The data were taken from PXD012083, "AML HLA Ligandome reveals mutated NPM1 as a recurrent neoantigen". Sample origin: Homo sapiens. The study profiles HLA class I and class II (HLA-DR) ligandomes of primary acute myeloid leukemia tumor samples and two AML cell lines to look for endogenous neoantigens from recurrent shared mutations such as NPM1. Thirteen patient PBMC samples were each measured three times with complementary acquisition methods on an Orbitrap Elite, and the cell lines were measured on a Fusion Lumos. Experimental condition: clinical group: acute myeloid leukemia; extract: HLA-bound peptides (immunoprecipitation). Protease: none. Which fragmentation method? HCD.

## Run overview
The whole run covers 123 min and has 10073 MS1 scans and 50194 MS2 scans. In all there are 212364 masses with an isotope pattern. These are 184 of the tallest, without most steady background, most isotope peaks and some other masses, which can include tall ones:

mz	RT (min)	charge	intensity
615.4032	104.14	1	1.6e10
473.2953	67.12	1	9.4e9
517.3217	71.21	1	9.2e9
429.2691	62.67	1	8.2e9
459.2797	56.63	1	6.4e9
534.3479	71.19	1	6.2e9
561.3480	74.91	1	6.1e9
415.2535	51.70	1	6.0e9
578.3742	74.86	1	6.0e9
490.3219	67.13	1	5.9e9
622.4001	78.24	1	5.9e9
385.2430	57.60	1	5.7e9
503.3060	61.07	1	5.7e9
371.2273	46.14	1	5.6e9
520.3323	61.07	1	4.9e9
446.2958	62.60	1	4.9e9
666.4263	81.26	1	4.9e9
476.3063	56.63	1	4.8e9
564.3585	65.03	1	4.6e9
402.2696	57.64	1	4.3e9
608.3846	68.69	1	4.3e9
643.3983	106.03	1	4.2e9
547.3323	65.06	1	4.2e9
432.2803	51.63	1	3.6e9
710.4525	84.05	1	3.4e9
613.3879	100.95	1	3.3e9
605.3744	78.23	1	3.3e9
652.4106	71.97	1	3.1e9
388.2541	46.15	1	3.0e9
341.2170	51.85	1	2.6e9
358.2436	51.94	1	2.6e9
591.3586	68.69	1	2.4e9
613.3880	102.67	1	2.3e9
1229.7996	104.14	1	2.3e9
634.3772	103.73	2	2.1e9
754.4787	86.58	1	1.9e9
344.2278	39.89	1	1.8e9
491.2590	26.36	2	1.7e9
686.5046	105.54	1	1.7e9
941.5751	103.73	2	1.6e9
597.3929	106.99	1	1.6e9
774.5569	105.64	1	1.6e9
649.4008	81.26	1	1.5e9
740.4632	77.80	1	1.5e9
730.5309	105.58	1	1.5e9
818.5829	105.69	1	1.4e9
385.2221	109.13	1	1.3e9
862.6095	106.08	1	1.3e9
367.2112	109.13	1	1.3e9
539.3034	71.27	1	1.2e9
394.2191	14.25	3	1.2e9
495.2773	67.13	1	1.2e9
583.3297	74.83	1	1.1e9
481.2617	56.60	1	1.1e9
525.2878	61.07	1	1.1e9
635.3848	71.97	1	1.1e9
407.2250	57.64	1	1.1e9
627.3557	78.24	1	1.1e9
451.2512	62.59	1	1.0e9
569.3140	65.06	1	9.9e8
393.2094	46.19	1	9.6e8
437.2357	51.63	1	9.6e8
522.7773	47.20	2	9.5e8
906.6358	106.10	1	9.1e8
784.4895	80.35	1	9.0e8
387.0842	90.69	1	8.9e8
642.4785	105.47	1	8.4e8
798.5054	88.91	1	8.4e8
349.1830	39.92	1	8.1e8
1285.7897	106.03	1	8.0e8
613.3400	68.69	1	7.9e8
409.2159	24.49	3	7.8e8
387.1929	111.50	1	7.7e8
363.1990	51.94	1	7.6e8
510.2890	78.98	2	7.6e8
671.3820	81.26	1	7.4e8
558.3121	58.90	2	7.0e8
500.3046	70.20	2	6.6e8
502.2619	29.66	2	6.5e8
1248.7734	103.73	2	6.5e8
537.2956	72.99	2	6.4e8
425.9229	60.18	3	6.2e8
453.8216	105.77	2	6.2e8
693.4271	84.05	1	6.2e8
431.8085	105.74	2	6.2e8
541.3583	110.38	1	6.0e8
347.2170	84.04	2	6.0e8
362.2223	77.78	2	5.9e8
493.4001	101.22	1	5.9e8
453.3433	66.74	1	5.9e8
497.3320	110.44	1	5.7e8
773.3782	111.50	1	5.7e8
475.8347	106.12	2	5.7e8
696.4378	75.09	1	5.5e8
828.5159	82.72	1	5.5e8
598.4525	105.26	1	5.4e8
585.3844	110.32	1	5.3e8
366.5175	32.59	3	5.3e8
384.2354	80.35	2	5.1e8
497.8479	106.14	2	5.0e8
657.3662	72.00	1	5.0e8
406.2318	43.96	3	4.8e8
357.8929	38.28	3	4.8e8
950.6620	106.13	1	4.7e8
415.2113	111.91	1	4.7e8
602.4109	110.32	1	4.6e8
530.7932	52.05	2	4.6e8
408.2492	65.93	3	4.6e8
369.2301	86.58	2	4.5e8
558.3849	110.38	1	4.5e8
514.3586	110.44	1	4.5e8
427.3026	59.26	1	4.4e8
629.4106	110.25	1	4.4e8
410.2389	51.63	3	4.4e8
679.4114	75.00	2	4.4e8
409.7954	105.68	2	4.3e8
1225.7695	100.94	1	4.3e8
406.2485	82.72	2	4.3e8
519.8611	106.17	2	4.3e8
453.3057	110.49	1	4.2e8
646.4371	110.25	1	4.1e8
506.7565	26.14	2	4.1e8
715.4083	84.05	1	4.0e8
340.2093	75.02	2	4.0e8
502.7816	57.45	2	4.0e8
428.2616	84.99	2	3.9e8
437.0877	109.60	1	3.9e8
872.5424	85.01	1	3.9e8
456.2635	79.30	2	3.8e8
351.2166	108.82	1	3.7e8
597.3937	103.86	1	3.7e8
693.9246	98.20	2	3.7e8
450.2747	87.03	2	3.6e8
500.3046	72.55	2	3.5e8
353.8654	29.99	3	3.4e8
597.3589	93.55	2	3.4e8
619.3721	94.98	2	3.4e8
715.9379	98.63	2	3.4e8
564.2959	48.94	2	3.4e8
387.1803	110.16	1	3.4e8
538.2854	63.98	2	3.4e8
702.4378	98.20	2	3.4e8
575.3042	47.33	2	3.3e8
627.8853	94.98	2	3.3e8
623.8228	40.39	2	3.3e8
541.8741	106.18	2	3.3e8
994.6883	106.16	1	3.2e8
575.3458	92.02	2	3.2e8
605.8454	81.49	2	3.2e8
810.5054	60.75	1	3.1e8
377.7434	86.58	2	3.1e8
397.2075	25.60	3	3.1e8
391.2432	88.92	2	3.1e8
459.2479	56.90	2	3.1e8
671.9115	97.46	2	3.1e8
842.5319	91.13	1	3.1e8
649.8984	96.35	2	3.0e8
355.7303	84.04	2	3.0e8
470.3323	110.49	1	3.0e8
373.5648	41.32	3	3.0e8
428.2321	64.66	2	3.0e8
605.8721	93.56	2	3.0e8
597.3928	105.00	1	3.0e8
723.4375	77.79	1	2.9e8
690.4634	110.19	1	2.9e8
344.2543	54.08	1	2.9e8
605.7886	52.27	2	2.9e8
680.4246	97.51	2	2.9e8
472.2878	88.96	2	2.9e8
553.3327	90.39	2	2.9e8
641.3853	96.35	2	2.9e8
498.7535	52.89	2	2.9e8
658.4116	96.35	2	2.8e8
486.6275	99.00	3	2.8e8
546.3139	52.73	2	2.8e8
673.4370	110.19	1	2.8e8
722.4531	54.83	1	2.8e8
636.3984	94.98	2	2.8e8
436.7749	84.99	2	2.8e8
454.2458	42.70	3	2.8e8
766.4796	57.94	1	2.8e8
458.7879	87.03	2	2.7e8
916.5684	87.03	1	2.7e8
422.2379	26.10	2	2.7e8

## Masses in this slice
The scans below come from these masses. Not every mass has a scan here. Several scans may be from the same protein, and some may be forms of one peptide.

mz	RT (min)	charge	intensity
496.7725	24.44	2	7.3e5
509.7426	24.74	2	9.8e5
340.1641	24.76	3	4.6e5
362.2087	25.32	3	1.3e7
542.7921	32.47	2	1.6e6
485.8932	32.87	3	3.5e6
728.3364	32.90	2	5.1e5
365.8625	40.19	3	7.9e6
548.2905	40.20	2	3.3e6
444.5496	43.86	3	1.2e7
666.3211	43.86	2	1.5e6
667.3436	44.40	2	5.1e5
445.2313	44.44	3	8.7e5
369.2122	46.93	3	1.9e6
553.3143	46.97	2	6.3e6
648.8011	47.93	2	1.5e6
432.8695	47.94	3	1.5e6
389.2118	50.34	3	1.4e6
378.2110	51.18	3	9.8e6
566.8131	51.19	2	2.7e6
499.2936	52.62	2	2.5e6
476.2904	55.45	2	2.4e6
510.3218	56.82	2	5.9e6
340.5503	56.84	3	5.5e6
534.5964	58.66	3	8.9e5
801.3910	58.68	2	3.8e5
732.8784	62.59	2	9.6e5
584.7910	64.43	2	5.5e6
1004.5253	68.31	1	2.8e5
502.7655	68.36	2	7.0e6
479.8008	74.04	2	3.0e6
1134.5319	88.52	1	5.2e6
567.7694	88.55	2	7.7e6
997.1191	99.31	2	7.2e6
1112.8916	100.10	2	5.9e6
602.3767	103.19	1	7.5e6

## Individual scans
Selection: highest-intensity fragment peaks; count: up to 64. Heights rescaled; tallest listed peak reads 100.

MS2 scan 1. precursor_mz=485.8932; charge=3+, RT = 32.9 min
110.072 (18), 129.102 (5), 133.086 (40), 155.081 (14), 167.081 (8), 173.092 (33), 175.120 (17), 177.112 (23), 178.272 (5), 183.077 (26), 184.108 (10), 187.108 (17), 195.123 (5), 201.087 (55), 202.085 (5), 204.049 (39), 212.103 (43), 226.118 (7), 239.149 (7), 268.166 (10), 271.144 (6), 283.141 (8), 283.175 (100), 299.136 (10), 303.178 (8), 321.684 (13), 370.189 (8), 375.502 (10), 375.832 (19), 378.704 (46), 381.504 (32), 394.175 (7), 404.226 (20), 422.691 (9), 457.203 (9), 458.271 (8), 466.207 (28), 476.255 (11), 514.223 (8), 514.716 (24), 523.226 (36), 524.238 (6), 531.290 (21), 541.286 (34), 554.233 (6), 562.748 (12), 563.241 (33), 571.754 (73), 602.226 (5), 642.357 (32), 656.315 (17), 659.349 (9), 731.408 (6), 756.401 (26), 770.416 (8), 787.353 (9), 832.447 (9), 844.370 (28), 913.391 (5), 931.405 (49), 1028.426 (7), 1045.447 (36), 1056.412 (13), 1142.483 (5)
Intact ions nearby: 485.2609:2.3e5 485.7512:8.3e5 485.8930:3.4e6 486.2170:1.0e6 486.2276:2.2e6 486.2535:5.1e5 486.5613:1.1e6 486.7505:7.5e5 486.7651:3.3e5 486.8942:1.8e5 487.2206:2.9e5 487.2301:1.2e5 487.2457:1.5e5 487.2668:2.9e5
Rank 1: EAIPNSGMDHTQR - 99%
Source protein: Choline transporter-like protein 1 (SLC44A1, Q8WWI5)
Interpreted peaks: {"imm(H)": 110.072, "a_2": 173.092, "y_1": 175.120, "b_2-H2O": 183.077, "int(PN-CO)": 184.108, "b_2": 201.087, "int(PN)": 212.103, "y_4^2+": 271.144, "int(PNS)": 299.136, "y_2": 303.178, "y_10^3+": 381.504, "y_6^2+": 394.175, "y_3": 404.226, "y_7^2+": 422.691, "y_8-H2O^2+": 457.203, "y_8^2+": 466.207, "y_9-H2O^2+": 514.223, "y_9-NH3^2+": 514.716, "y_9^2+": 523.226, "y_4": 541.286, "y_10-H2O^2+": 562.748, "y_10-NH3^2+": 563.241, "y_10^2+": 571.754, "int(PNSGMD)": 602.226, "y_5": 656.315, "y_6": 787.353, "y_7": 844.370, "y_8-H2O": 913.391, "y_8": 931.405, "y_9-NH3": 1028.426, "y_9": 1045.447}

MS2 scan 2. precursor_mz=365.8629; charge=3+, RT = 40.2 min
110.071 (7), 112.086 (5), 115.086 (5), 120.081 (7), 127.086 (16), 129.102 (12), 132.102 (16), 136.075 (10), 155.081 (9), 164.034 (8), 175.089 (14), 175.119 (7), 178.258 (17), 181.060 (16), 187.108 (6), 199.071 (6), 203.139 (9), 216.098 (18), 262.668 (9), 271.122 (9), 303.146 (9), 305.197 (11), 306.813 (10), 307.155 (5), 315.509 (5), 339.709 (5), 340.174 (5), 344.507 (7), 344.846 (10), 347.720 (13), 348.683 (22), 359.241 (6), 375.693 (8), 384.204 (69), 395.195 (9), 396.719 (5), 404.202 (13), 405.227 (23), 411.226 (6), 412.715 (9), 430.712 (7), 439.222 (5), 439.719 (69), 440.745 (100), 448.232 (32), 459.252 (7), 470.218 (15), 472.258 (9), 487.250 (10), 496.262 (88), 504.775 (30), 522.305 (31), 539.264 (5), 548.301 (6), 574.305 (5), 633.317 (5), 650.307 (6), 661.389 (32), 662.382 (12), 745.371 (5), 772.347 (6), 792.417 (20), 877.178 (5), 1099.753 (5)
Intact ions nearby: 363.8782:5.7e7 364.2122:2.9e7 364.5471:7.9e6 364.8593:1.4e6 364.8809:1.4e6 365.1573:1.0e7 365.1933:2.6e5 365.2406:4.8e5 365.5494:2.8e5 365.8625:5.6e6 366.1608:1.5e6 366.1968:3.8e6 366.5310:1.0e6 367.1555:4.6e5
Rank 1: SQAMRYRAL - 99%
Source protein: General transcription factor 3C polypeptide 1 (GTF3C1, Q12789)
Interpreted peaks: {"imm(R-NH3)": 112.086, "y_1": 132.102, "imm(Y)": 136.075, "b_2-NH3": 199.071, "y_2": 203.139, "b_2": 216.098, "y_5^2+": 339.709, "y_3": 359.241, "y_6^2+": 405.227, "y_7^2+": 440.745, "y_8-NH3^2+": 496.262, "y_8^2+": 504.775, "y_4": 522.305, "y_6-NH3": 792.417}

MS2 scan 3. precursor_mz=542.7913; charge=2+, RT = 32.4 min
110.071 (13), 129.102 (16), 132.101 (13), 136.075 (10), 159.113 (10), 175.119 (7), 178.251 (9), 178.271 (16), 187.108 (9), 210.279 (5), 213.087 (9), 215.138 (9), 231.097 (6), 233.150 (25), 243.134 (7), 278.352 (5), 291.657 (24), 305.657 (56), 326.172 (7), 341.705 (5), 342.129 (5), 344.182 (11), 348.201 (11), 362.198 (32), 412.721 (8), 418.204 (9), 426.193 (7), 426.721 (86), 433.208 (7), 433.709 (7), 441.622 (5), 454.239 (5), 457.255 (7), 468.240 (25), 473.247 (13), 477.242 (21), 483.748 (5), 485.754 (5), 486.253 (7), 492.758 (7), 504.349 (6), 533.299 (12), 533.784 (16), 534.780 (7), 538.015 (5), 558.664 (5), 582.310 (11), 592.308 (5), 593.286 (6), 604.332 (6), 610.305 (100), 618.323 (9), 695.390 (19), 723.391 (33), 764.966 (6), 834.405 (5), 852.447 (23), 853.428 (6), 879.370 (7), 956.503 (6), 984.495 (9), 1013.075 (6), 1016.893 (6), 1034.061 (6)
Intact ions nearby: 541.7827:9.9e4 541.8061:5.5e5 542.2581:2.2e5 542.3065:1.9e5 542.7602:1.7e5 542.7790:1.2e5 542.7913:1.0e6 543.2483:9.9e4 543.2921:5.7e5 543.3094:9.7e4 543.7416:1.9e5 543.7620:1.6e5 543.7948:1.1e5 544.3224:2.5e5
Rank 1: TRTNHIETL - 90%
Source protein: General transcription factor 3C polypeptide 1 (GTF3C1, Q12789)
Interpreted peaks: {"imm(H)": 110.071, "y_1": 132.101, "int(ET-H2O)": 213.087, "y_2-H2O": 215.138, "int(ET)": 231.097, "y_2": 233.150, "int(IE)": 243.134, "b_5^2+": 305.657, "y_3-H2O": 344.182, "y_3": 362.198, "b_7-NH3^2+": 418.204, "b_7^2+": 426.721, "b_8-H2O^2+": 468.240, "b_4": 473.247, "b_8^2+": 477.242, "y_8-NH3^2+": 483.748, "parent-H2O^2+": 533.784, "a_5": 582.310, "b_5-NH3": 593.286, "b_5": 610.305, "b_6": 723.391}

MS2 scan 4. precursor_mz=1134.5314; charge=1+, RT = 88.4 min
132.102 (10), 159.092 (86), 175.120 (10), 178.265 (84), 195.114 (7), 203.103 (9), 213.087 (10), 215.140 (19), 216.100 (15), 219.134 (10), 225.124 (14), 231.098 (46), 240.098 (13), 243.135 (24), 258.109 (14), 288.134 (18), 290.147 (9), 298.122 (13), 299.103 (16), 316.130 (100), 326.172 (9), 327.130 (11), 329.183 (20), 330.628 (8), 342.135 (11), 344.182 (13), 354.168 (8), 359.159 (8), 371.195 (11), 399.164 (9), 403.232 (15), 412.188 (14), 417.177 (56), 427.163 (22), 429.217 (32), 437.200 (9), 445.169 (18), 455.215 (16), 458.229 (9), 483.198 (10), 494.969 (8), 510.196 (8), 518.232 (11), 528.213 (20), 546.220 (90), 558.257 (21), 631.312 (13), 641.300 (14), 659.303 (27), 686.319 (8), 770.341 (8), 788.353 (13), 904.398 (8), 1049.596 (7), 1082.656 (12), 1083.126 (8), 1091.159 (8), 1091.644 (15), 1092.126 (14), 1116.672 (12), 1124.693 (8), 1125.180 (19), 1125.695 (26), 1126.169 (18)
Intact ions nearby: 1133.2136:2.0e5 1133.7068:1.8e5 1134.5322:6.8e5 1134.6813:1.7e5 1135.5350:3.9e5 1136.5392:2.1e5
Rank 1: TEWELEQSL - 99%
Source protein: Golgin subfamily A member 8N (GOLGA8N, F8WBI6) (or a close relative)
Interpreted peaks: {"y_1": 132.102, "imm(W)": 159.092, "a_2": 203.103, "y_2": 219.134, "b_2": 231.098, "y_3-H2O": 329.183, "int(LEQ)": 371.195, "b_3": 417.177, "int(EWE-H2O)": 427.163, "int(WEL)": 429.217, "int(EWE)": 445.169, "y_4-H2O": 458.229, "b_4-H2O": 528.213, "b_4": 546.220, "int(EWEL)": 558.257, "a_5": 631.312, "b_5-H2O": 641.300, "b_5": 659.303, "b_6-H2O": 770.341, "b_6": 788.353}

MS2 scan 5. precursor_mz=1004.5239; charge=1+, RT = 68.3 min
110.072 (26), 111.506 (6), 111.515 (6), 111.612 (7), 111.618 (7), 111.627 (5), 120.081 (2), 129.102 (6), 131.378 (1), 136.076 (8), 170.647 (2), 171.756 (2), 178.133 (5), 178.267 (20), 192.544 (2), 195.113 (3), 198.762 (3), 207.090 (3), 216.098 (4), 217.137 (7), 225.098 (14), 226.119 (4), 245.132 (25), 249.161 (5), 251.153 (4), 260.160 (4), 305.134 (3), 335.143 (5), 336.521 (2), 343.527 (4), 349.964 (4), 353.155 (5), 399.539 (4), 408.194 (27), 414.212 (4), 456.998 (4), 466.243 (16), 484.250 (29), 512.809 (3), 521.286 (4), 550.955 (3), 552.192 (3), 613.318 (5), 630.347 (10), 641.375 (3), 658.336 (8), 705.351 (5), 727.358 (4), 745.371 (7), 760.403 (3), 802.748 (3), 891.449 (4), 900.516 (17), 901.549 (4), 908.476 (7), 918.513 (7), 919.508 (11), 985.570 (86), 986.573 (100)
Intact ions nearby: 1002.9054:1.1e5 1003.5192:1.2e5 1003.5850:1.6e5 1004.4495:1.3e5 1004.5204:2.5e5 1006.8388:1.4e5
Rank 1: LMYIHSQL - 99%
Source protein: Choline transporter-like protein 1 (SLC44A1, Q8WWI5)
Interpreted peaks: {"imm(H)": 110.072, "imm(Y)": 136.076, "a_2": 217.137, "b_2": 245.132, "y_2": 260.160, "int(HSQ)": 353.155, "b_3": 408.194, "int(YIH)": 414.212, "y_4-H2O": 466.243, "y_4": 484.250, "b_4": 521.286, "a_5": 630.347, "b_5": 658.336, "b_6-H2O": 727.358, "b_6": 745.371, "y_6": 760.403, "y_7": 891.449}

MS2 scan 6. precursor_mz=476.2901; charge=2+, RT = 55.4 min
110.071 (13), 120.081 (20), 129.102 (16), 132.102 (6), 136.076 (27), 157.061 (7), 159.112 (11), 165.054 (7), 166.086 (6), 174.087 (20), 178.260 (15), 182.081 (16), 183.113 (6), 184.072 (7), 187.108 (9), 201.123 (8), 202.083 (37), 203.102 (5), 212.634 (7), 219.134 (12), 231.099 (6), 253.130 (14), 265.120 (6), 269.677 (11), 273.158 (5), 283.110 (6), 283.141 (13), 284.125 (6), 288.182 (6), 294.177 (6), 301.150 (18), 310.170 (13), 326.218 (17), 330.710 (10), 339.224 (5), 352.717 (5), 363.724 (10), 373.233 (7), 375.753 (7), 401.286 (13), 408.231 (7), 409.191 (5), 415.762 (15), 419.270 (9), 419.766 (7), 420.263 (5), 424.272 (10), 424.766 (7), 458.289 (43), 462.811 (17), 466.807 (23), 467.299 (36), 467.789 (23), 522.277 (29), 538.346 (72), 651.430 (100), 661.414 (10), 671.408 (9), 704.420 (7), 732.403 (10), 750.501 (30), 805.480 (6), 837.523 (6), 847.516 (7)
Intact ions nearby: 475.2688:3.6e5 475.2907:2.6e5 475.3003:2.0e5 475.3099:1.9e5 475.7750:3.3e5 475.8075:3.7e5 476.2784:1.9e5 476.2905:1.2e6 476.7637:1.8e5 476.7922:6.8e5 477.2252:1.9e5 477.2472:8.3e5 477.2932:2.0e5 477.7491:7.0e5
Rank 1: NSVLHRLI - 99%
Source protein: Choline transporter-like protein 1 (SLC44A1, Q8WWI5)
Interpreted peaks: {"imm(H)": 110.071, "y_1": 132.102, "int(SV-CO)": 159.112, "a_2": 174.087, "b_2-H2O": 184.072, "int(SV)": 187.108, "b_2": 202.083, "y_4^2+": 269.677, "a_3": 273.158, "b_3-H2O": 283.141, "b_3-NH3": 284.125, "b_3": 301.150, "y_5^2+": 326.218, "y_6^2+": 375.753, "y_3": 401.286, "y_7^2+": 419.270, "y_4": 538.346, "y_5": 651.430, "y_6": 750.501, "y_7": 837.523}

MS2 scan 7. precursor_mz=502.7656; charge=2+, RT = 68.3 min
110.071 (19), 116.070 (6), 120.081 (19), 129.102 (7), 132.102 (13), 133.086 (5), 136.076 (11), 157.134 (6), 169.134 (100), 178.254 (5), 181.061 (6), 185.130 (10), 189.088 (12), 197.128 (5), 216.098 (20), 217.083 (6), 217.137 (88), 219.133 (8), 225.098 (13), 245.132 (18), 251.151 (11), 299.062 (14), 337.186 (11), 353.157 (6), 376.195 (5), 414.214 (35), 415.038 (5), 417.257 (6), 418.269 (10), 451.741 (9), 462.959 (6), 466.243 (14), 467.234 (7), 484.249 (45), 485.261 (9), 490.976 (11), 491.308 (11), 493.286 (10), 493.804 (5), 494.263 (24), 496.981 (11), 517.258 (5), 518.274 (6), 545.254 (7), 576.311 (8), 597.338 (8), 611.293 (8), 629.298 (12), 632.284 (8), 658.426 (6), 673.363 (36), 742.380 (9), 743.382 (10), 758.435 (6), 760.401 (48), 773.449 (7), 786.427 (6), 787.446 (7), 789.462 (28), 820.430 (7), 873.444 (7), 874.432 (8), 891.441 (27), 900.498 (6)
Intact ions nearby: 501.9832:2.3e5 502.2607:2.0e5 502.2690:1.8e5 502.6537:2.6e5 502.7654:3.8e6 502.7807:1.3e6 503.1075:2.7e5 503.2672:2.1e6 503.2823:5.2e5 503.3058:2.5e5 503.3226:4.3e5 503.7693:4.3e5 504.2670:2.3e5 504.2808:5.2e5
The same neutral mass as scan 5, in a different charge state and at about the same time. Recurring here: that scan's b_2, y_4, y_6 and y_7.
Rank 1: LMYIHSQL - 99%
Source protein: Choline transporter-like protein 1 (SLC44A1, Q8WWI5)
Interpreted peaks: {"imm(H)": 110.071, "y_1": 132.102, "imm(Y)": 136.076, "a_2": 217.137, "b_2": 245.132, "int(HSQ)": 353.157, "int(YIH)": 414.214, "y_4-H2O": 466.243, "y_4": 484.249, "int(MYIH)": 545.254, "y_5": 597.338, "y_6-NH3": 743.382, "y_6": 760.401, "y_7": 891.441}

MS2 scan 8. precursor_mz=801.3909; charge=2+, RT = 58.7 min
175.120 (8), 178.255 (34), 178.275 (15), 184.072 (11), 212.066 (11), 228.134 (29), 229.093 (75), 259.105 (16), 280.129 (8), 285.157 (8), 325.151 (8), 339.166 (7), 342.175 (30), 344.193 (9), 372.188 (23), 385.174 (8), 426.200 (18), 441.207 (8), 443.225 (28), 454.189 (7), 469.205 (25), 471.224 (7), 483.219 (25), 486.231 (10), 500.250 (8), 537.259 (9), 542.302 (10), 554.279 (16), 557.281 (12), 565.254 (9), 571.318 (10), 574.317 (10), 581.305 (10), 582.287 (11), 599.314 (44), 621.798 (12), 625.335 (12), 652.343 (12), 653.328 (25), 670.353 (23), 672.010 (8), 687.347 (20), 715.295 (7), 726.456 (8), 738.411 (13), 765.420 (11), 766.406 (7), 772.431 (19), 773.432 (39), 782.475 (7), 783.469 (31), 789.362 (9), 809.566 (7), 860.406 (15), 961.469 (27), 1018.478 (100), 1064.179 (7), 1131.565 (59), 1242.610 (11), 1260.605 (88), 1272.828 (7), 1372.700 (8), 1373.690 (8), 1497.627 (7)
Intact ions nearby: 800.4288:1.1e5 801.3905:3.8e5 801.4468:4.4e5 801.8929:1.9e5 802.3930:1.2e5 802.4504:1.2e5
Rank 1: NNIELGTACGKYYR - 99%
Source protein: Large ribosomal subunit protein eL30 (RPL30, P62888)
Interpreted peaks: {"y_1": 175.120, "b_2-NH3": 212.066, "int(NI)": 228.134, "b_2": 229.093, "b_3-NH3": 325.151, "b_3": 342.175, "a_4": 443.225, "b_4-NH3": 454.189, "b_4": 471.224, "y_10-H2O^2+": 557.281, "y_11-H2O^2+": 621.798, "y_12^2+": 687.347, "y_6": 789.362, "y_7": 860.406, "y_8": 961.469, "y_9": 1018.478, "y_10": 1131.565, "y_11-H2O": 1242.610, "y_11": 1260.605, "y_12": 1373.690}

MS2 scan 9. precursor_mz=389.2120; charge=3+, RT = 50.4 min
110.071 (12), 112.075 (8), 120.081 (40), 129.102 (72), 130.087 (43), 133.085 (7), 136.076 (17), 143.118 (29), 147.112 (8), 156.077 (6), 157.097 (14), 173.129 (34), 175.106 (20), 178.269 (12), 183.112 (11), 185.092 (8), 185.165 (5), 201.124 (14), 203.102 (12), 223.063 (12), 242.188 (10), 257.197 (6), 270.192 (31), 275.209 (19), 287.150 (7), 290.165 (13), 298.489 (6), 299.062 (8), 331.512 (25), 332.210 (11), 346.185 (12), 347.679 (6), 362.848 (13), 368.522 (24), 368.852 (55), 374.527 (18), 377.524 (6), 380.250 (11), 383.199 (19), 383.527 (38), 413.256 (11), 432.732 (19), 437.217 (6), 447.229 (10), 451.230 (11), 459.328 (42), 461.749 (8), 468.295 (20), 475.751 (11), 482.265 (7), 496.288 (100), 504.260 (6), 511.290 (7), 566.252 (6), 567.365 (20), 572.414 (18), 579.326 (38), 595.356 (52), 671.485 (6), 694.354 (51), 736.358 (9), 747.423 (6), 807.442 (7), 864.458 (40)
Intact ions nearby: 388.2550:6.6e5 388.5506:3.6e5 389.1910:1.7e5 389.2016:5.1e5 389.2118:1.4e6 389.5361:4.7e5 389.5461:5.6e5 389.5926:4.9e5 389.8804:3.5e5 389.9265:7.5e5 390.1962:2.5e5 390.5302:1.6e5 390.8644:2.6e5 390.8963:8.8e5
Rank 1: TTVGIDFREK - 99%
Source protein: Ras-related protein Rab-27A (RAB27A, P51159) (or a close relative)
Interpreted peaks: {"imm(F)": 120.081, "y_1-H2O": 129.102, "y_1-NH3": 130.087, "y_1": 147.112, "a_2": 175.106, "b_2-H2O": 185.092, "b_2": 203.102, "y_4^2+": 290.165, "y_5^2+": 347.679, "y_7^2+": 432.732, "y_8^2+": 482.265, "y_4": 579.326, "y_5": 694.354, "y_6": 807.442, "y_7": 864.458}

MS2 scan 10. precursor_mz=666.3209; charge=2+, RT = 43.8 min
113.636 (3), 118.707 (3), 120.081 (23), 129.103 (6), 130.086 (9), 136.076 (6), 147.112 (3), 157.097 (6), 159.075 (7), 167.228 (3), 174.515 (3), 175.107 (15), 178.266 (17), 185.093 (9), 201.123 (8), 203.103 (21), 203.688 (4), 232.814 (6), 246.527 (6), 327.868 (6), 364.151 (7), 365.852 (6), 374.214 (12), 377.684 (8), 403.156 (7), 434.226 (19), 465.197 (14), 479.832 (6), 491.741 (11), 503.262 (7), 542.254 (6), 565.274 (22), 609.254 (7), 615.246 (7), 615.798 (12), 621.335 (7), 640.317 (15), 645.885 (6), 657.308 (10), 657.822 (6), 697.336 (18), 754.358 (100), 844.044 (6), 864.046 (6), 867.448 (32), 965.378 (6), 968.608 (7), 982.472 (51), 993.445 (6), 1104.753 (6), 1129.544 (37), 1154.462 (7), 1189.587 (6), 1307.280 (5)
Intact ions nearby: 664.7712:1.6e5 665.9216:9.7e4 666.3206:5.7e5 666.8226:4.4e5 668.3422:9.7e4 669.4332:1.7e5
Rank 1: TTFDLGGHEQAR - 99%
Source protein: Small COPII coat GTPase SAR1A (SAR1A, Q9NR31)
Interpreted peaks: {"imm(F)": 120.081, "a_2": 175.107, "b_2-H2O": 185.093, "b_2": 203.103, "int(TFD)": 364.151, "y_3": 374.214, "y_7^2+": 377.684, "y_8^2+": 434.226, "b_4": 465.197, "y_9^2+": 491.741, "y_4": 503.262, "y_10^2+": 565.274, "y_11^2+": 615.798, "y_5": 640.317, "parent-H2O^2+": 657.308, "y_6": 697.336, "y_7": 754.358, "y_8": 867.448, "y_9": 982.472, "y_10": 1129.544}

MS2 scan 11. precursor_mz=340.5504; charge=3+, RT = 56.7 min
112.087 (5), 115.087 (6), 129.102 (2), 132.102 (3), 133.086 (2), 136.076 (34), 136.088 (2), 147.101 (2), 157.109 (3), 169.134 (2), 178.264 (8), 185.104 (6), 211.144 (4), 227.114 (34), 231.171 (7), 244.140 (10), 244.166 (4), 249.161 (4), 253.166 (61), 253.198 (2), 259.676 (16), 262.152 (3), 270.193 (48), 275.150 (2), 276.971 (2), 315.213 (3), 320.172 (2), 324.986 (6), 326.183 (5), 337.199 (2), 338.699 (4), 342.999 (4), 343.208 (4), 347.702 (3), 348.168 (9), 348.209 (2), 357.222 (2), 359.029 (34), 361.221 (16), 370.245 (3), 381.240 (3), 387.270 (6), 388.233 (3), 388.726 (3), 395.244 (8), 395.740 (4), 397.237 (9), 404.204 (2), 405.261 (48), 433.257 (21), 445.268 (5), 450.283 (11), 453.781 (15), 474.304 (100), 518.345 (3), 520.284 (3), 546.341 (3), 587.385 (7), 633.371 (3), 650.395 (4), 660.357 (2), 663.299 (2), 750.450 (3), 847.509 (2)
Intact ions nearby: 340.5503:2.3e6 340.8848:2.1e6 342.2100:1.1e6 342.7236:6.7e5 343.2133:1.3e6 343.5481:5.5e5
Rank 1: IRYISRVL - 99%
Source protein: Choline transporter-like protein 1 (SLC44A1, Q8WWI5)
Interpreted peaks: {"imm(R-NH3)": 112.087, "y_1": 132.102, "imm(Y)": 136.076, "y_2": 231.171, "int(SR)": 244.140, "b_2-NH3": 253.166, "b_2": 270.193, "int(RY)": 320.172, "int(SRV)": 343.208, "int(ISR)": 357.222, "y_3-NH3": 370.245, "y_3": 387.270, "b_6^2+": 395.244, "a_3": 405.261, "b_3": 433.257, "y_7-NH3^2+": 445.268, "y_7^2+": 453.781, "y_4": 474.304, "a_4": 518.345, "b_4": 546.341, "y_5": 587.385, "b_5": 633.371, "y_6": 750.450}

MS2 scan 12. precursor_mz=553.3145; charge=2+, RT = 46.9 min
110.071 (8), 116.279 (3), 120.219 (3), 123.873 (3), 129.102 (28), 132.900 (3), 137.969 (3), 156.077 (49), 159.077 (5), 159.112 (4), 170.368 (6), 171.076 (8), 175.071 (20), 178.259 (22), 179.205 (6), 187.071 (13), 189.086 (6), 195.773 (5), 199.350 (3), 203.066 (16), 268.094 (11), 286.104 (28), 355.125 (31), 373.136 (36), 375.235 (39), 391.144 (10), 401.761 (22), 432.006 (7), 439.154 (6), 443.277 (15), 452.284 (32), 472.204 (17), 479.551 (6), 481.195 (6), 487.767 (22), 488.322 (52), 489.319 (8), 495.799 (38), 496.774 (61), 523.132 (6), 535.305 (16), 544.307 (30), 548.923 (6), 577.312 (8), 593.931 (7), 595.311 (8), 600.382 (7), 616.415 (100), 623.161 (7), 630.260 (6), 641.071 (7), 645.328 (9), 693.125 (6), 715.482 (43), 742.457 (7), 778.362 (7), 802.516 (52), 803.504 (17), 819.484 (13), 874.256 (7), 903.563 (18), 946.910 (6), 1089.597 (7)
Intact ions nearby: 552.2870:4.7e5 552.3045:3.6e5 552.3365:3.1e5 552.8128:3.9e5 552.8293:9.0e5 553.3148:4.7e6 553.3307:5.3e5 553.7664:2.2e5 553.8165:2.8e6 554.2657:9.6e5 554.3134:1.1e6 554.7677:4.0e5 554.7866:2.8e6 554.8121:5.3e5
Rank 1: DSTSVKISRL - 99%
Source protein: Golgin subfamily A member 8N (GOLGA8N, F8WBI6) (or a close relative)
Interpreted peaks: {"int(ST-H2O)": 171.076, "a_2": 175.071, "int(ST)": 189.086, "b_2": 203.066, "b_3-H2O": 286.104, "b_4-H2O": 373.136, "y_3": 375.235, "b_4": 391.144, "y_7^2+": 401.761, "y_8-H2O^2+": 443.277, "y_8^2+": 452.284, "b_5-H2O": 472.204, "b_9^2+": 487.767, "y_4": 488.322, "y_9^2+": 495.799, "parent-H2O^2+": 544.307, "y_5": 616.415, "y_6": 715.482, "y_7": 802.516, "y_8": 903.563}

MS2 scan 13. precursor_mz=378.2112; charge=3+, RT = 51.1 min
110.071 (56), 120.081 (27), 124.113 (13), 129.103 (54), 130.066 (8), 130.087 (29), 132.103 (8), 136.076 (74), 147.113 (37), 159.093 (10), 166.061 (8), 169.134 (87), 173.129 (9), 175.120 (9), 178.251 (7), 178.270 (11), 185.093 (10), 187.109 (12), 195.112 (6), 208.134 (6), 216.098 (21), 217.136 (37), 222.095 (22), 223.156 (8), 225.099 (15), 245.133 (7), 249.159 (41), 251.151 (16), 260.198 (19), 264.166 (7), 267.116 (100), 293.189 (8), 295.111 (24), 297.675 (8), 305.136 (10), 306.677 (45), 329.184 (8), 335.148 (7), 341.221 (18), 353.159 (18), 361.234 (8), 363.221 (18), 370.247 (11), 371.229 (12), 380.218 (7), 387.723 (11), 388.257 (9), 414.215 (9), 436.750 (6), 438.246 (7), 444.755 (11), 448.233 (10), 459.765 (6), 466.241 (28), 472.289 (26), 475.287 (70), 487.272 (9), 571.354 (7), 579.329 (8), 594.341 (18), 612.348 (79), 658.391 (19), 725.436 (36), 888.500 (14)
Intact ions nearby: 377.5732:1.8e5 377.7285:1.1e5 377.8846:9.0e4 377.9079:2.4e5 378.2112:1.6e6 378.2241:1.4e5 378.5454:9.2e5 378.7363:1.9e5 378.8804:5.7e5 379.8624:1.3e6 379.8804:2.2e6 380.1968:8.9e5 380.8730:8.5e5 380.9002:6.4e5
Compared with scan 7, the neutral mass is about 128.10 Da heavier. The peaks in common include scan 7's b_2. Shifted by that mass: that scan's y_1 to 260.198 (y_2 here), y_4 to 612.348 (y_5 here), y_5 to 725.436 (y_6 here), y_6 to 888.500 (y_7 here).
Rank 1: LMYIHSQLK - 99%
Source protein: Choline transporter-like protein 1 (SLC44A1, Q8WWI5)
Interpreted peaks: {"imm(H)": 110.071, "y_1-H2O": 129.103, "y_1-NH3": 130.087, "imm(Y)": 136.076, "y_1": 147.113, "int(SQ)": 216.098, "a_2": 217.136, "int(IH-CO)": 223.156, "int(HS)": 225.099, "b_2": 245.133, "int(IH)": 251.151, "y_2": 260.198, "int(MY-CO)": 267.116, "int(MY)": 295.111, "y_5-H2O^2+": 297.675, "y_5^2+": 306.677, "int(SQL)": 329.184, "int(HSQ-H2O)": 335.148, "int(HSQ)": 353.159, "y_6^2+": 363.221, "y_3-H2O": 370.247, "y_3-NH3": 371.229, "y_3": 388.257, "int(YIH)": 414.215, "y_7^2+": 444.755, "int(IHSQ)": 466.241, "y_4": 475.287, "y_5-H2O": 594.341, "y_5": 612.348, "y_6": 725.436, "y_7": 888.500}

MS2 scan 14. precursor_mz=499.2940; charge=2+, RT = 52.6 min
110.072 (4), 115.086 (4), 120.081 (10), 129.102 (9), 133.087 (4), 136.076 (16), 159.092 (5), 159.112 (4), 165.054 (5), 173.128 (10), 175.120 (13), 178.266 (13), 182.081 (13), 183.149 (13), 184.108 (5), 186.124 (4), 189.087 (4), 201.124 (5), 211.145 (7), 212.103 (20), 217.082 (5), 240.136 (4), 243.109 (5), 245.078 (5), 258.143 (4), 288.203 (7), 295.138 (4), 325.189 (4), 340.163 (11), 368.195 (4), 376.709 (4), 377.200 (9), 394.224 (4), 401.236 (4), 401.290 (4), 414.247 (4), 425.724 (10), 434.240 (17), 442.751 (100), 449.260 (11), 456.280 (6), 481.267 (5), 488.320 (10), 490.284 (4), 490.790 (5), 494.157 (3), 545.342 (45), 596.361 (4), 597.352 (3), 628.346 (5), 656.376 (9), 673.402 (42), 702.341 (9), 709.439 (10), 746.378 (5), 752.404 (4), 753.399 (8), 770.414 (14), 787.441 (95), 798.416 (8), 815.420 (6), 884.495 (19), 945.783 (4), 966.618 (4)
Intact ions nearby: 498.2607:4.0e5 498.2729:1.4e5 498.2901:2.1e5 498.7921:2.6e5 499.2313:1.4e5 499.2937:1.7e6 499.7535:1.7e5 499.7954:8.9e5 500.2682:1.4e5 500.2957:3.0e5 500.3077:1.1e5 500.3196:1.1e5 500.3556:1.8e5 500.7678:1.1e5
Rank 1: LPNQGSLLR - 99%
Source protein: Mediator of RNA polymerase II transcription subunit 16 (MED16, Q9Y2X0)
Interpreted peaks: {"int(SL-CO)": 173.128, "y_1": 175.120, "a_2": 183.149, "int(PN-CO)": 184.108, "int(SL)": 201.124, "b_2": 211.145, "int(PN)": 212.103, "int(GSL-H2O)": 240.136, "int(NQ)": 243.109, "int(GSL)": 258.143, "y_2": 288.203, "b_3": 325.189, "int(PNQ)": 340.163, "y_7^2+": 394.224, "y_3": 401.290, "y_8-NH3^2+": 434.240, "y_8^2+": 442.751, "y_4": 488.320, "parent-H2O^2+": 490.284, "parent-H2O^2+ iso1": 490.790, "y_5": 545.342, "y_6-NH3": 656.376, "y_6": 673.402, "y_7-NH3": 770.414, "y_7": 787.441, "y_8": 884.495}

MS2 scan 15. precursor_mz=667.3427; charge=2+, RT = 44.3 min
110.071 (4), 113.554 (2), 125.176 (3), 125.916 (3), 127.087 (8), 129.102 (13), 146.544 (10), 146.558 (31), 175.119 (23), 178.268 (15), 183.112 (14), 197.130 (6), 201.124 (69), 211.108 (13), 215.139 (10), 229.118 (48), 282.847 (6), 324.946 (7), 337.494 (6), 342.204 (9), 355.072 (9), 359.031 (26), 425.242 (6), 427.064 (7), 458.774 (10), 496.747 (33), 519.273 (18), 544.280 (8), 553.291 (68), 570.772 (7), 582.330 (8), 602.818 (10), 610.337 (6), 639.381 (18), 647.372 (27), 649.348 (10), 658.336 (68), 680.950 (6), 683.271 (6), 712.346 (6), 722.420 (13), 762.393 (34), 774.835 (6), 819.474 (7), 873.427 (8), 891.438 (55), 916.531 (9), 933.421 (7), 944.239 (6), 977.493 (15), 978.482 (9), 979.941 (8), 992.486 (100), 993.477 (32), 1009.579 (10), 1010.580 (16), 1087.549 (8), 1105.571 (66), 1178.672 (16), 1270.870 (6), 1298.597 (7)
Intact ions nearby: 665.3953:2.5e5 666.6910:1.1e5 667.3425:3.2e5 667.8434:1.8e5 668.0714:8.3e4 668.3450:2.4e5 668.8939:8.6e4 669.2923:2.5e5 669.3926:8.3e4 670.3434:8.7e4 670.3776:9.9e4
Rank 1: EVLTEDKCLQR - 99%
Source protein: Ubiquitin-like modifier-activating enzyme 1 (UBA1, P22314)
Interpreted peaks: {"y_1": 175.119, "int(LT-H2O)": 197.130, "a_2": 201.124, "b_2-H2O": 211.108, "int(LT)": 215.139, "b_2": 229.118, "b_3": 342.204, "b_4-H2O": 425.242, "y_8^2+": 496.747, "y_4": 519.273, "y_9-H2O^2+": 544.280, "y_9^2+": 553.291, "y_10^2+": 602.818, "y_5": 647.372, "parent-H2O^2+": 658.336, "y_6": 762.393, "y_7-H2O": 873.427, "y_7": 891.438, "y_8": 992.486, "y_9": 1105.571}

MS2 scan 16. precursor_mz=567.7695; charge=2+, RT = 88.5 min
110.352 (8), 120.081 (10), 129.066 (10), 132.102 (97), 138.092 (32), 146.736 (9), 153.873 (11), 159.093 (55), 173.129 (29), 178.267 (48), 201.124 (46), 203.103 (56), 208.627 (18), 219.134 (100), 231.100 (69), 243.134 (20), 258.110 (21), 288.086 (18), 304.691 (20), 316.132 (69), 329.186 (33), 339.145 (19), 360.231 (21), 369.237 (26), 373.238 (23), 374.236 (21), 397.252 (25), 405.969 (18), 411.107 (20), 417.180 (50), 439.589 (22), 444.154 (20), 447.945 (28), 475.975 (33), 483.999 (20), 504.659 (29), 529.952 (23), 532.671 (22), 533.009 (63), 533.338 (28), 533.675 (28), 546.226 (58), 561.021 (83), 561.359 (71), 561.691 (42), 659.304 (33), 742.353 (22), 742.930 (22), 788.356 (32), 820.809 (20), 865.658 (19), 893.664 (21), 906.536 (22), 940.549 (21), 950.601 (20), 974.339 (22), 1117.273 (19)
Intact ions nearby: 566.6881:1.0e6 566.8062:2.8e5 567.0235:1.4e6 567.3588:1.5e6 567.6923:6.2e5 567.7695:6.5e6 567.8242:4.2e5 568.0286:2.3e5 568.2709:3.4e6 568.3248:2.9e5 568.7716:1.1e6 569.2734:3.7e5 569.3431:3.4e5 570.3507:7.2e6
Same neutral mass as scan 4, at another charge and at about the same time. The peaks in common include that scan's b_2, b_3, b_4, b_5, b_6, y_1 and y_2.
Rank 1: TEWELEQSL - 99%
Source protein: Golgin subfamily A member 8N (GOLGA8N, F8WBI6) (or a close relative)
Interpreted peaks: {"y_1": 132.102, "imm(W)": 159.093, "y_2-H2O": 201.124, "a_2": 203.103, "y_2": 219.134, "b_2": 231.100, "y_3-H2O": 329.186, "b_3": 417.180, "b_4": 546.226, "b_5": 659.304, "b_6": 788.356}

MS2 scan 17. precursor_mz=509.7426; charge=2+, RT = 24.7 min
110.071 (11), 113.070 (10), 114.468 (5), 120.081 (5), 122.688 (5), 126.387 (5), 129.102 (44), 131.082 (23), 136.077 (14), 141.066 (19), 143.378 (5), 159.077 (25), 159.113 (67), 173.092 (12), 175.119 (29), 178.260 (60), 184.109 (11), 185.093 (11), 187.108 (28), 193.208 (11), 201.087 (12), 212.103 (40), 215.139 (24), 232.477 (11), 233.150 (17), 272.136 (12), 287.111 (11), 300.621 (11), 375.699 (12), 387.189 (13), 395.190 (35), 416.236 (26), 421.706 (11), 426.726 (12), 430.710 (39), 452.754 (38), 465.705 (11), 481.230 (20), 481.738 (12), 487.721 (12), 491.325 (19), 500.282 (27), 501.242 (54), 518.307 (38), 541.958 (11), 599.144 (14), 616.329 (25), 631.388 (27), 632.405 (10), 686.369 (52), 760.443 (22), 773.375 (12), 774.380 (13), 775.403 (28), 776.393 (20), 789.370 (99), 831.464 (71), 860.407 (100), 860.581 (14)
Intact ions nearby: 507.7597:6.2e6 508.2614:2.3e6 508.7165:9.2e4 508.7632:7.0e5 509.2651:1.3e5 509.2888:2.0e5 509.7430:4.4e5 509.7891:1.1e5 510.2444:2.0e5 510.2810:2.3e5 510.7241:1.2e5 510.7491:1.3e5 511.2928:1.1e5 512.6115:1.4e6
Against scan 8, this peptide measures about 583.30 Da lighter. The peaks in common include that scan's y_1, y_6 and y_7.
Rank 1: GTACGKYYR - 99%
Source protein: Large ribosomal subunit protein eL30 (RPL30, P62888)
Interpreted peaks: {"a_2": 131.082, "imm(Y)": 136.077, "b_2-H2O": 141.066, "b_2": 159.077, "y_1": 175.119, "b_3-H2O": 212.103, "y_6^2+": 395.190, "y_7^2+": 430.710, "y_8^2+": 481.230, "y_3": 501.242, "y_5": 686.369, "y_6": 789.370, "y_7": 860.407}

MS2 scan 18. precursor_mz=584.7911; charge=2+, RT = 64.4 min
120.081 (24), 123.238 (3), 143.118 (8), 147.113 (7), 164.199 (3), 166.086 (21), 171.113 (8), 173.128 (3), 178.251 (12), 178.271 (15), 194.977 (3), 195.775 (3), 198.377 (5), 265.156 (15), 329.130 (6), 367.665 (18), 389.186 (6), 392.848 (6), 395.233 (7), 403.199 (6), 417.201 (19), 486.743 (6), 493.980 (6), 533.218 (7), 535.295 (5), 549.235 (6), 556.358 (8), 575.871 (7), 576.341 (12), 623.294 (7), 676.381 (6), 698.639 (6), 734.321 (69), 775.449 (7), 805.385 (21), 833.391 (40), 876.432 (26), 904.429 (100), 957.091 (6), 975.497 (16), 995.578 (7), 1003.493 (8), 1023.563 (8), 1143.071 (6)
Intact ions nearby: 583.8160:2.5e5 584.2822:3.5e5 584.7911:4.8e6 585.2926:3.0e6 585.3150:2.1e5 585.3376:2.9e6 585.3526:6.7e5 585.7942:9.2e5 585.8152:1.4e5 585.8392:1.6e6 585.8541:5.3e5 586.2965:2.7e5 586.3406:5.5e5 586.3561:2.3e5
Rank 1: NRYDGQVAVF - 99%
Source protein: Ubiquitin-like modifier-activating enzyme 1 (UBA1, P22314)
Interpreted peaks: {"imm(F)": 120.081, "int(VA-CO)": 143.118, "y_1": 166.086, "int(VA)": 171.113, "y_2": 265.156, "b_6^2+": 367.665, "b_7^2+": 417.201, "b_4": 549.235, "b_6": 734.321, "b_7": 833.391, "a_8": 876.432, "b_8": 904.429, "a_9": 975.497, "b_9": 1003.493}

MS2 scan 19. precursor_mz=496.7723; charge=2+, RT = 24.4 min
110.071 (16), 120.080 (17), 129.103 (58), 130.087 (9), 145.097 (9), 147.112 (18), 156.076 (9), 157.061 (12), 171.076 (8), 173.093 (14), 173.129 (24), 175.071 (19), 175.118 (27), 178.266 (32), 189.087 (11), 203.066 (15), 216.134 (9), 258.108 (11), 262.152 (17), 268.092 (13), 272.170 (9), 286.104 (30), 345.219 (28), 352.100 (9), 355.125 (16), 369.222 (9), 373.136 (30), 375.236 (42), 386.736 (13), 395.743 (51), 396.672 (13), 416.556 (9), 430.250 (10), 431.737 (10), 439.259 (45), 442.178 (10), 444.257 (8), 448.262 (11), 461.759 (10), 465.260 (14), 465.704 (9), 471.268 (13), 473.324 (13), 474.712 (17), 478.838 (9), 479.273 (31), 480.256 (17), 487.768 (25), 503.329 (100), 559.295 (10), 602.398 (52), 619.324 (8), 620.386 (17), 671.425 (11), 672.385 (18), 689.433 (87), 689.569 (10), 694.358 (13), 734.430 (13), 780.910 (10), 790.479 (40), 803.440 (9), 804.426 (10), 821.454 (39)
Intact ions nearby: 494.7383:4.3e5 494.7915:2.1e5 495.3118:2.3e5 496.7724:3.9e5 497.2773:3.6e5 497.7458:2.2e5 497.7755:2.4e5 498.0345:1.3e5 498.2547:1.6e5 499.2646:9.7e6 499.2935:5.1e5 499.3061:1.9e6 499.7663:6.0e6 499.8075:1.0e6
Against scan 12, the neutral mass is about 113.08 Da lighter. The peaks in common include scan 12's b_2. Shifted by that mass: scan 12's y_3 to 262.152 (y_2 here), y_4 to 375.236 (y_3 here), y_5 to 503.329 (y_4 here), y_6 to 602.398 (y_5 here), y_7 to 689.433 (y_6 here).
Rank 1: DSTSVKISR - 99%
Source protein: Golgin subfamily A member 8N (GOLGA8N, F8WBI6) (or a close relative)
Interpreted peaks: {"int(ST-H2O)": 171.076, "a_2": 175.071, "y_1": 175.118, "int(ST)": 189.087, "b_2": 203.066, "y_2": 262.152, "b_3-H2O": 286.104, "y_6^2+": 345.219, "b_4-H2O": 373.136, "y_3": 375.236, "y_7-H2O^2+": 386.736, "y_7^2+": 395.743, "y_8-H2O^2+": 430.250, "y_8^2+": 439.259, "parent-H2O^2+": 487.768, "y_4": 503.329, "y_5": 602.398, "y_6-H2O": 671.425, "y_6": 689.433, "y_7": 790.479}

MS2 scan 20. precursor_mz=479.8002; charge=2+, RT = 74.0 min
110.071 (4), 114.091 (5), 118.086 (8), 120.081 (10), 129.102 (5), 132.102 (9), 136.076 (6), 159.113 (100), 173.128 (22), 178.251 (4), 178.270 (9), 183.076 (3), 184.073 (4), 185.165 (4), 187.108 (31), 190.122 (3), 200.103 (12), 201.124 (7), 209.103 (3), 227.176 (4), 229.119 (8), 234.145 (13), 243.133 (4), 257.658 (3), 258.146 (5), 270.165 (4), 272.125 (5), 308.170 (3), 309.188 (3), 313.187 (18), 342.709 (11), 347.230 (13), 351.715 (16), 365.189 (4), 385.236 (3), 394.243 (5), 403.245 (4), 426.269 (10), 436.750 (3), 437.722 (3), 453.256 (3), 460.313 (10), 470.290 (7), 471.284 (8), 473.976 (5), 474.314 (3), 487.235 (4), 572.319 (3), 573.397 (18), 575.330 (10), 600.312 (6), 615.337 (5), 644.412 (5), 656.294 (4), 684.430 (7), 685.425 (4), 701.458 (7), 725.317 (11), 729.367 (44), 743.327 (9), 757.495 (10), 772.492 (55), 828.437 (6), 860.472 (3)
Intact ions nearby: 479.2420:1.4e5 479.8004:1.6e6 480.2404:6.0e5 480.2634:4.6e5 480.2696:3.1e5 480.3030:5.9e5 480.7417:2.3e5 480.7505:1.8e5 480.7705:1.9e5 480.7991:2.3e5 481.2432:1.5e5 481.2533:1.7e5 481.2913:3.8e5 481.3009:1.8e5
Rank 1: SVAQLLLSK - 99%
Source protein: Lysine-specific demethylase 5A (KDM5A, P29375)
Interpreted peaks: {"y_1-H2O": 129.102, "a_2": 159.113, "int(LS-CO)": 173.128, "b_2": 187.108, "int(AQ)": 200.103, "int(LS)": 201.124, "int(LL)": 227.176, "y_2": 234.145, "b_3": 258.146, "int(AQL)": 313.187, "y_3": 347.230, "int(AQLL)": 426.269, "y_4": 460.313, "parent-NH3^2+": 471.284, "y_5": 573.397, "y_6-NH3": 684.430, "y_6": 701.458, "y_7": 772.492}

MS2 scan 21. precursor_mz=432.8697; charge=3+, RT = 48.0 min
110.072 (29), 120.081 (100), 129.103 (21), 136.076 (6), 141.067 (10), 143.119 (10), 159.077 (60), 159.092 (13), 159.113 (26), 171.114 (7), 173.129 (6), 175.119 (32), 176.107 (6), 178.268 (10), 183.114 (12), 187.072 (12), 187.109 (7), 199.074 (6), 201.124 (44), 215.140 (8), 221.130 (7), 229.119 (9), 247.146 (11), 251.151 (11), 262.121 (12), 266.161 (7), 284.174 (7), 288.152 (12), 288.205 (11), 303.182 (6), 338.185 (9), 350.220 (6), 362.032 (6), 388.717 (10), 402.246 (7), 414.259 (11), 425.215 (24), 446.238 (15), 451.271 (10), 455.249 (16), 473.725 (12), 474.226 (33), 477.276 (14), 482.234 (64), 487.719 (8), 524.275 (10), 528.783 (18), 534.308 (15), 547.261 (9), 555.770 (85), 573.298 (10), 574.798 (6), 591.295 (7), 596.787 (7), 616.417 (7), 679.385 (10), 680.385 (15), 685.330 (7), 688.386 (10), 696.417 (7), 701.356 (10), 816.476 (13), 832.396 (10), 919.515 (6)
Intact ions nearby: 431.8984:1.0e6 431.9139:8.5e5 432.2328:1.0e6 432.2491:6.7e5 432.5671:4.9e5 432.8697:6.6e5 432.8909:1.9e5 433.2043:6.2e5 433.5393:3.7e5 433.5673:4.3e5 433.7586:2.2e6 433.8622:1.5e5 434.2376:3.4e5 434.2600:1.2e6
Rank 1: DAFNMQMRQR - 99%
Source protein: Lysine-specific demethylase 5A (KDM5A, P29375)
Interpreted peaks: {"imm(F)": 120.081, "a_2": 159.077, "y_1": 175.119, "b_2": 187.072, "int(FN)": 262.121, "int(MR)": 288.152, "y_2": 303.182, "y_6^2+": 425.215, "y_7-NH3^2+": 473.725, "y_7^2+": 482.234, "y_8-NH3^2+": 547.261, "y_8^2+": 555.770, "y_4-NH3": 573.298, "y_9^2+": 591.295, "y_5-NH3": 701.356, "y_6-NH3": 832.396}

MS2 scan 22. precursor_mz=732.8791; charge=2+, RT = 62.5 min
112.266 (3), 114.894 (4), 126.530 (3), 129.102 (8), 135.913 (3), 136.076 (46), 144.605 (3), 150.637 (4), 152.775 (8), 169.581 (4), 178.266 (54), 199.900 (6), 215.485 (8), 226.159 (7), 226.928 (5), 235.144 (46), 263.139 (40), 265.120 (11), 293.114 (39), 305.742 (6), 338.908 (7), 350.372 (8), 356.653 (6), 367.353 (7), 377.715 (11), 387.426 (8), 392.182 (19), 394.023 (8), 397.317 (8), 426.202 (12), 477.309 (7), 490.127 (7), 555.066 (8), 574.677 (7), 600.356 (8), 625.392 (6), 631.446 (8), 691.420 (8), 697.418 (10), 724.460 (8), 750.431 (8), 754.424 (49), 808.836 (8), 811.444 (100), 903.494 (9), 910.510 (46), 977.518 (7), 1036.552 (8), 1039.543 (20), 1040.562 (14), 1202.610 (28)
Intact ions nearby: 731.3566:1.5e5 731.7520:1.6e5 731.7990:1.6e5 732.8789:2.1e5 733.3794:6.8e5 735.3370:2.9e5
Rank 1: YVYEVGPGPGGITR - 90%
Source protein: Dimethyladenosine transferase 1, mitochondrial (TFB1M, Q8WVM0)
Interpreted peaks: {"imm(Y)": 136.076, "a_2": 235.144, "b_2": 263.139, "int(YE-CO)": 265.120, "int(YE)": 293.114, "y_8^2+": 377.715, "int(VYE)": 392.182, "b_3": 426.202, "y_8": 754.424, "y_9": 811.444, "y_10": 910.510, "y_11": 1039.543, "y_12": 1202.610}

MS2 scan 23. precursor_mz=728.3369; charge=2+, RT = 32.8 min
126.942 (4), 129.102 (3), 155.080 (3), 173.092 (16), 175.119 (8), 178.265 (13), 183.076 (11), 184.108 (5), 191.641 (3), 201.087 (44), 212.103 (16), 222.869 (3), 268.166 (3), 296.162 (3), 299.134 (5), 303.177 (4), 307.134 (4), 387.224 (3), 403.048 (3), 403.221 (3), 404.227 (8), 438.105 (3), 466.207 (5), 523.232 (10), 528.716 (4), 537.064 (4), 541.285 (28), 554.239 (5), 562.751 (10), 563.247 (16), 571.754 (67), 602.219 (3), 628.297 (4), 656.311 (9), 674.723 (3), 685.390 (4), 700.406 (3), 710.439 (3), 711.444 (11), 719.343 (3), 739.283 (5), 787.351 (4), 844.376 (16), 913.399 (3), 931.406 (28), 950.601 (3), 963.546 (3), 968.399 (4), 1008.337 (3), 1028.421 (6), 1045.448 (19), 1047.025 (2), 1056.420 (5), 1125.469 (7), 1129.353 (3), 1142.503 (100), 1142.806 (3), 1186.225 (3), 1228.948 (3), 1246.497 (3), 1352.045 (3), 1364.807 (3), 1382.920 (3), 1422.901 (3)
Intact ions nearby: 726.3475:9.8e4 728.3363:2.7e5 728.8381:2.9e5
The same neutral mass as scan 1, at another charge and at about the same time. The peaks in common include scan 1's y_5, y_6, y_7, y_8, y_8^2+, y_9, y_9^2+ and y_10^2+.
Rank 1: EAIPNSGMDHTQR - 99%
Source protein: Choline transporter-like protein 1 (SLC44A1, Q8WWI5)
Interpreted peaks: {"a_2": 173.092, "y_1": 175.119, "b_2-H2O": 183.076, "int(PN-CO)": 184.108, "b_2": 201.087, "int(PN)": 212.103, "b_3-H2O": 296.162, "int(PNS)": 299.134, "y_2": 303.177, "y_3": 404.227, "y_8^2+": 466.207, "y_9^2+": 523.232, "y_4": 541.285, "y_10-H2O^2+": 562.751, "y_10-NH3^2+": 563.247, "y_10^2+": 571.754, "y_11^2+": 628.297, "y_5": 656.311, "y_6": 787.351, "y_7": 844.376, "y_8-H2O": 913.399, "y_8": 931.406, "y_9-NH3": 1028.421, "y_9": 1045.448, "y_10-NH3": 1125.469, "y_10": 1142.503}

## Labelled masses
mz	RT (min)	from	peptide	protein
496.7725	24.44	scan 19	DSTSVKISR	GOLGA8N (or a close relative)
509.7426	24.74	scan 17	GTACGKYYR	RPL30
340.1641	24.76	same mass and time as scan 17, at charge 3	GTACGKYYR	RPL30
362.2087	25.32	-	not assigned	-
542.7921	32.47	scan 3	TRTNHIETL	GTF3C1
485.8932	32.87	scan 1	EAIPNSGMDHTQR	SLC44A1
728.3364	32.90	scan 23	EAIPNSGMDHTQR	SLC44A1
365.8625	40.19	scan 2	SQAMRYRAL	GTF3C1
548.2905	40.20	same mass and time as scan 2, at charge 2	SQAMRYRAL	GTF3C1
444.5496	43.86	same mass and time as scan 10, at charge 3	TTFDLGGHEQAR	SAR1A
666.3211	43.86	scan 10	TTFDLGGHEQAR	SAR1A
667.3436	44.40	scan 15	EVLTEDKCLQR	UBA1
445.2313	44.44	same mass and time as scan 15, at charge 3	EVLTEDKCLQR	UBA1
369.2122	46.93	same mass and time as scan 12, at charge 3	DSTSVKISRL	GOLGA8N (or a close relative)
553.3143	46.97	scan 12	DSTSVKISRL	GOLGA8N (or a close relative)
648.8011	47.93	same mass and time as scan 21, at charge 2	DAFNMQMRQR	KDM5A
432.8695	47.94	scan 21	DAFNMQMRQR	KDM5A
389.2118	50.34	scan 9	TTVGIDFREK	RAB27A (or a close relative)
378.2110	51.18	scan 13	LMYIHSQLK	SLC44A1
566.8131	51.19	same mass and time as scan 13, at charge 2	LMYIHSQLK	SLC44A1
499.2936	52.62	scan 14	LPNQGSLLR	MED16
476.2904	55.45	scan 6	NSVLHRLI	SLC44A1
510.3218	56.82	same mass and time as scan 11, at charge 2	IRYISRVL	SLC44A1
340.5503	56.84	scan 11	IRYISRVL	SLC44A1
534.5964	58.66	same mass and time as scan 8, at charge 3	NNIELGTACGKYYR	RPL30
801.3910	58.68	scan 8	NNIELGTACGKYYR	RPL30
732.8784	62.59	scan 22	YVYEVGPGPGGITR	TFB1M
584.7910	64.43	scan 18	NRYDGQVAVF	UBA1
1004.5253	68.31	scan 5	LMYIHSQL	SLC44A1
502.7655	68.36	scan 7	LMYIHSQL	SLC44A1
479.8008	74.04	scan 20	SVAQLLLSK	KDM5A
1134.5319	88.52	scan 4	TEWELEQSL	GOLGA8N (or a close relative)
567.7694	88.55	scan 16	TEWELEQSL	GOLGA8N (or a close relative)
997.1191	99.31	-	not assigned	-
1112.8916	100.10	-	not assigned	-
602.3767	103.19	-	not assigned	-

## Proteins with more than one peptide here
- Scans 1, 5, 6, 7, 11, 13 and 23: 5 peptides of Choline transporter-like protein 1 (SLC44A1, Q8WWI5). These scans cover residues 77-89, 198-205, 233-240 and 460-468 of its 657 residues.
- Scans 2 and 3: 2 peptides of General transcription factor 3C polypeptide 1 (GTF3C1, Q12789). These scans cover residues 154-162 and 268-276 of its 2109 residues.
- Scans 4, 12, 16 and 19: 3 peptides of Golgin subfamily A member 8N (GOLGA8N, F8WBI6). These scans cover residues 87-96 and 206-214 of its 632 residues. Each could also come from a close relative.
- Scans 8 and 17: 2 peptides of Large ribosomal subunit protein eL30 (RPL30, P62888). These scans cover residues 77-90 of its 115 residues.
- Scans 15 and 18: 2 peptides of Ubiquitin-like modifier-activating enzyme 1 (UBA1, P22314). These scans cover residues 437-447 and 449-458 of its 1058 residues.
- Scans 20 and 21: 2 peptides of Lysine-specific demethylase 5A (KDM5A, P29375). These scans cover residues 273-282 and 796-804 of its 1690 residues.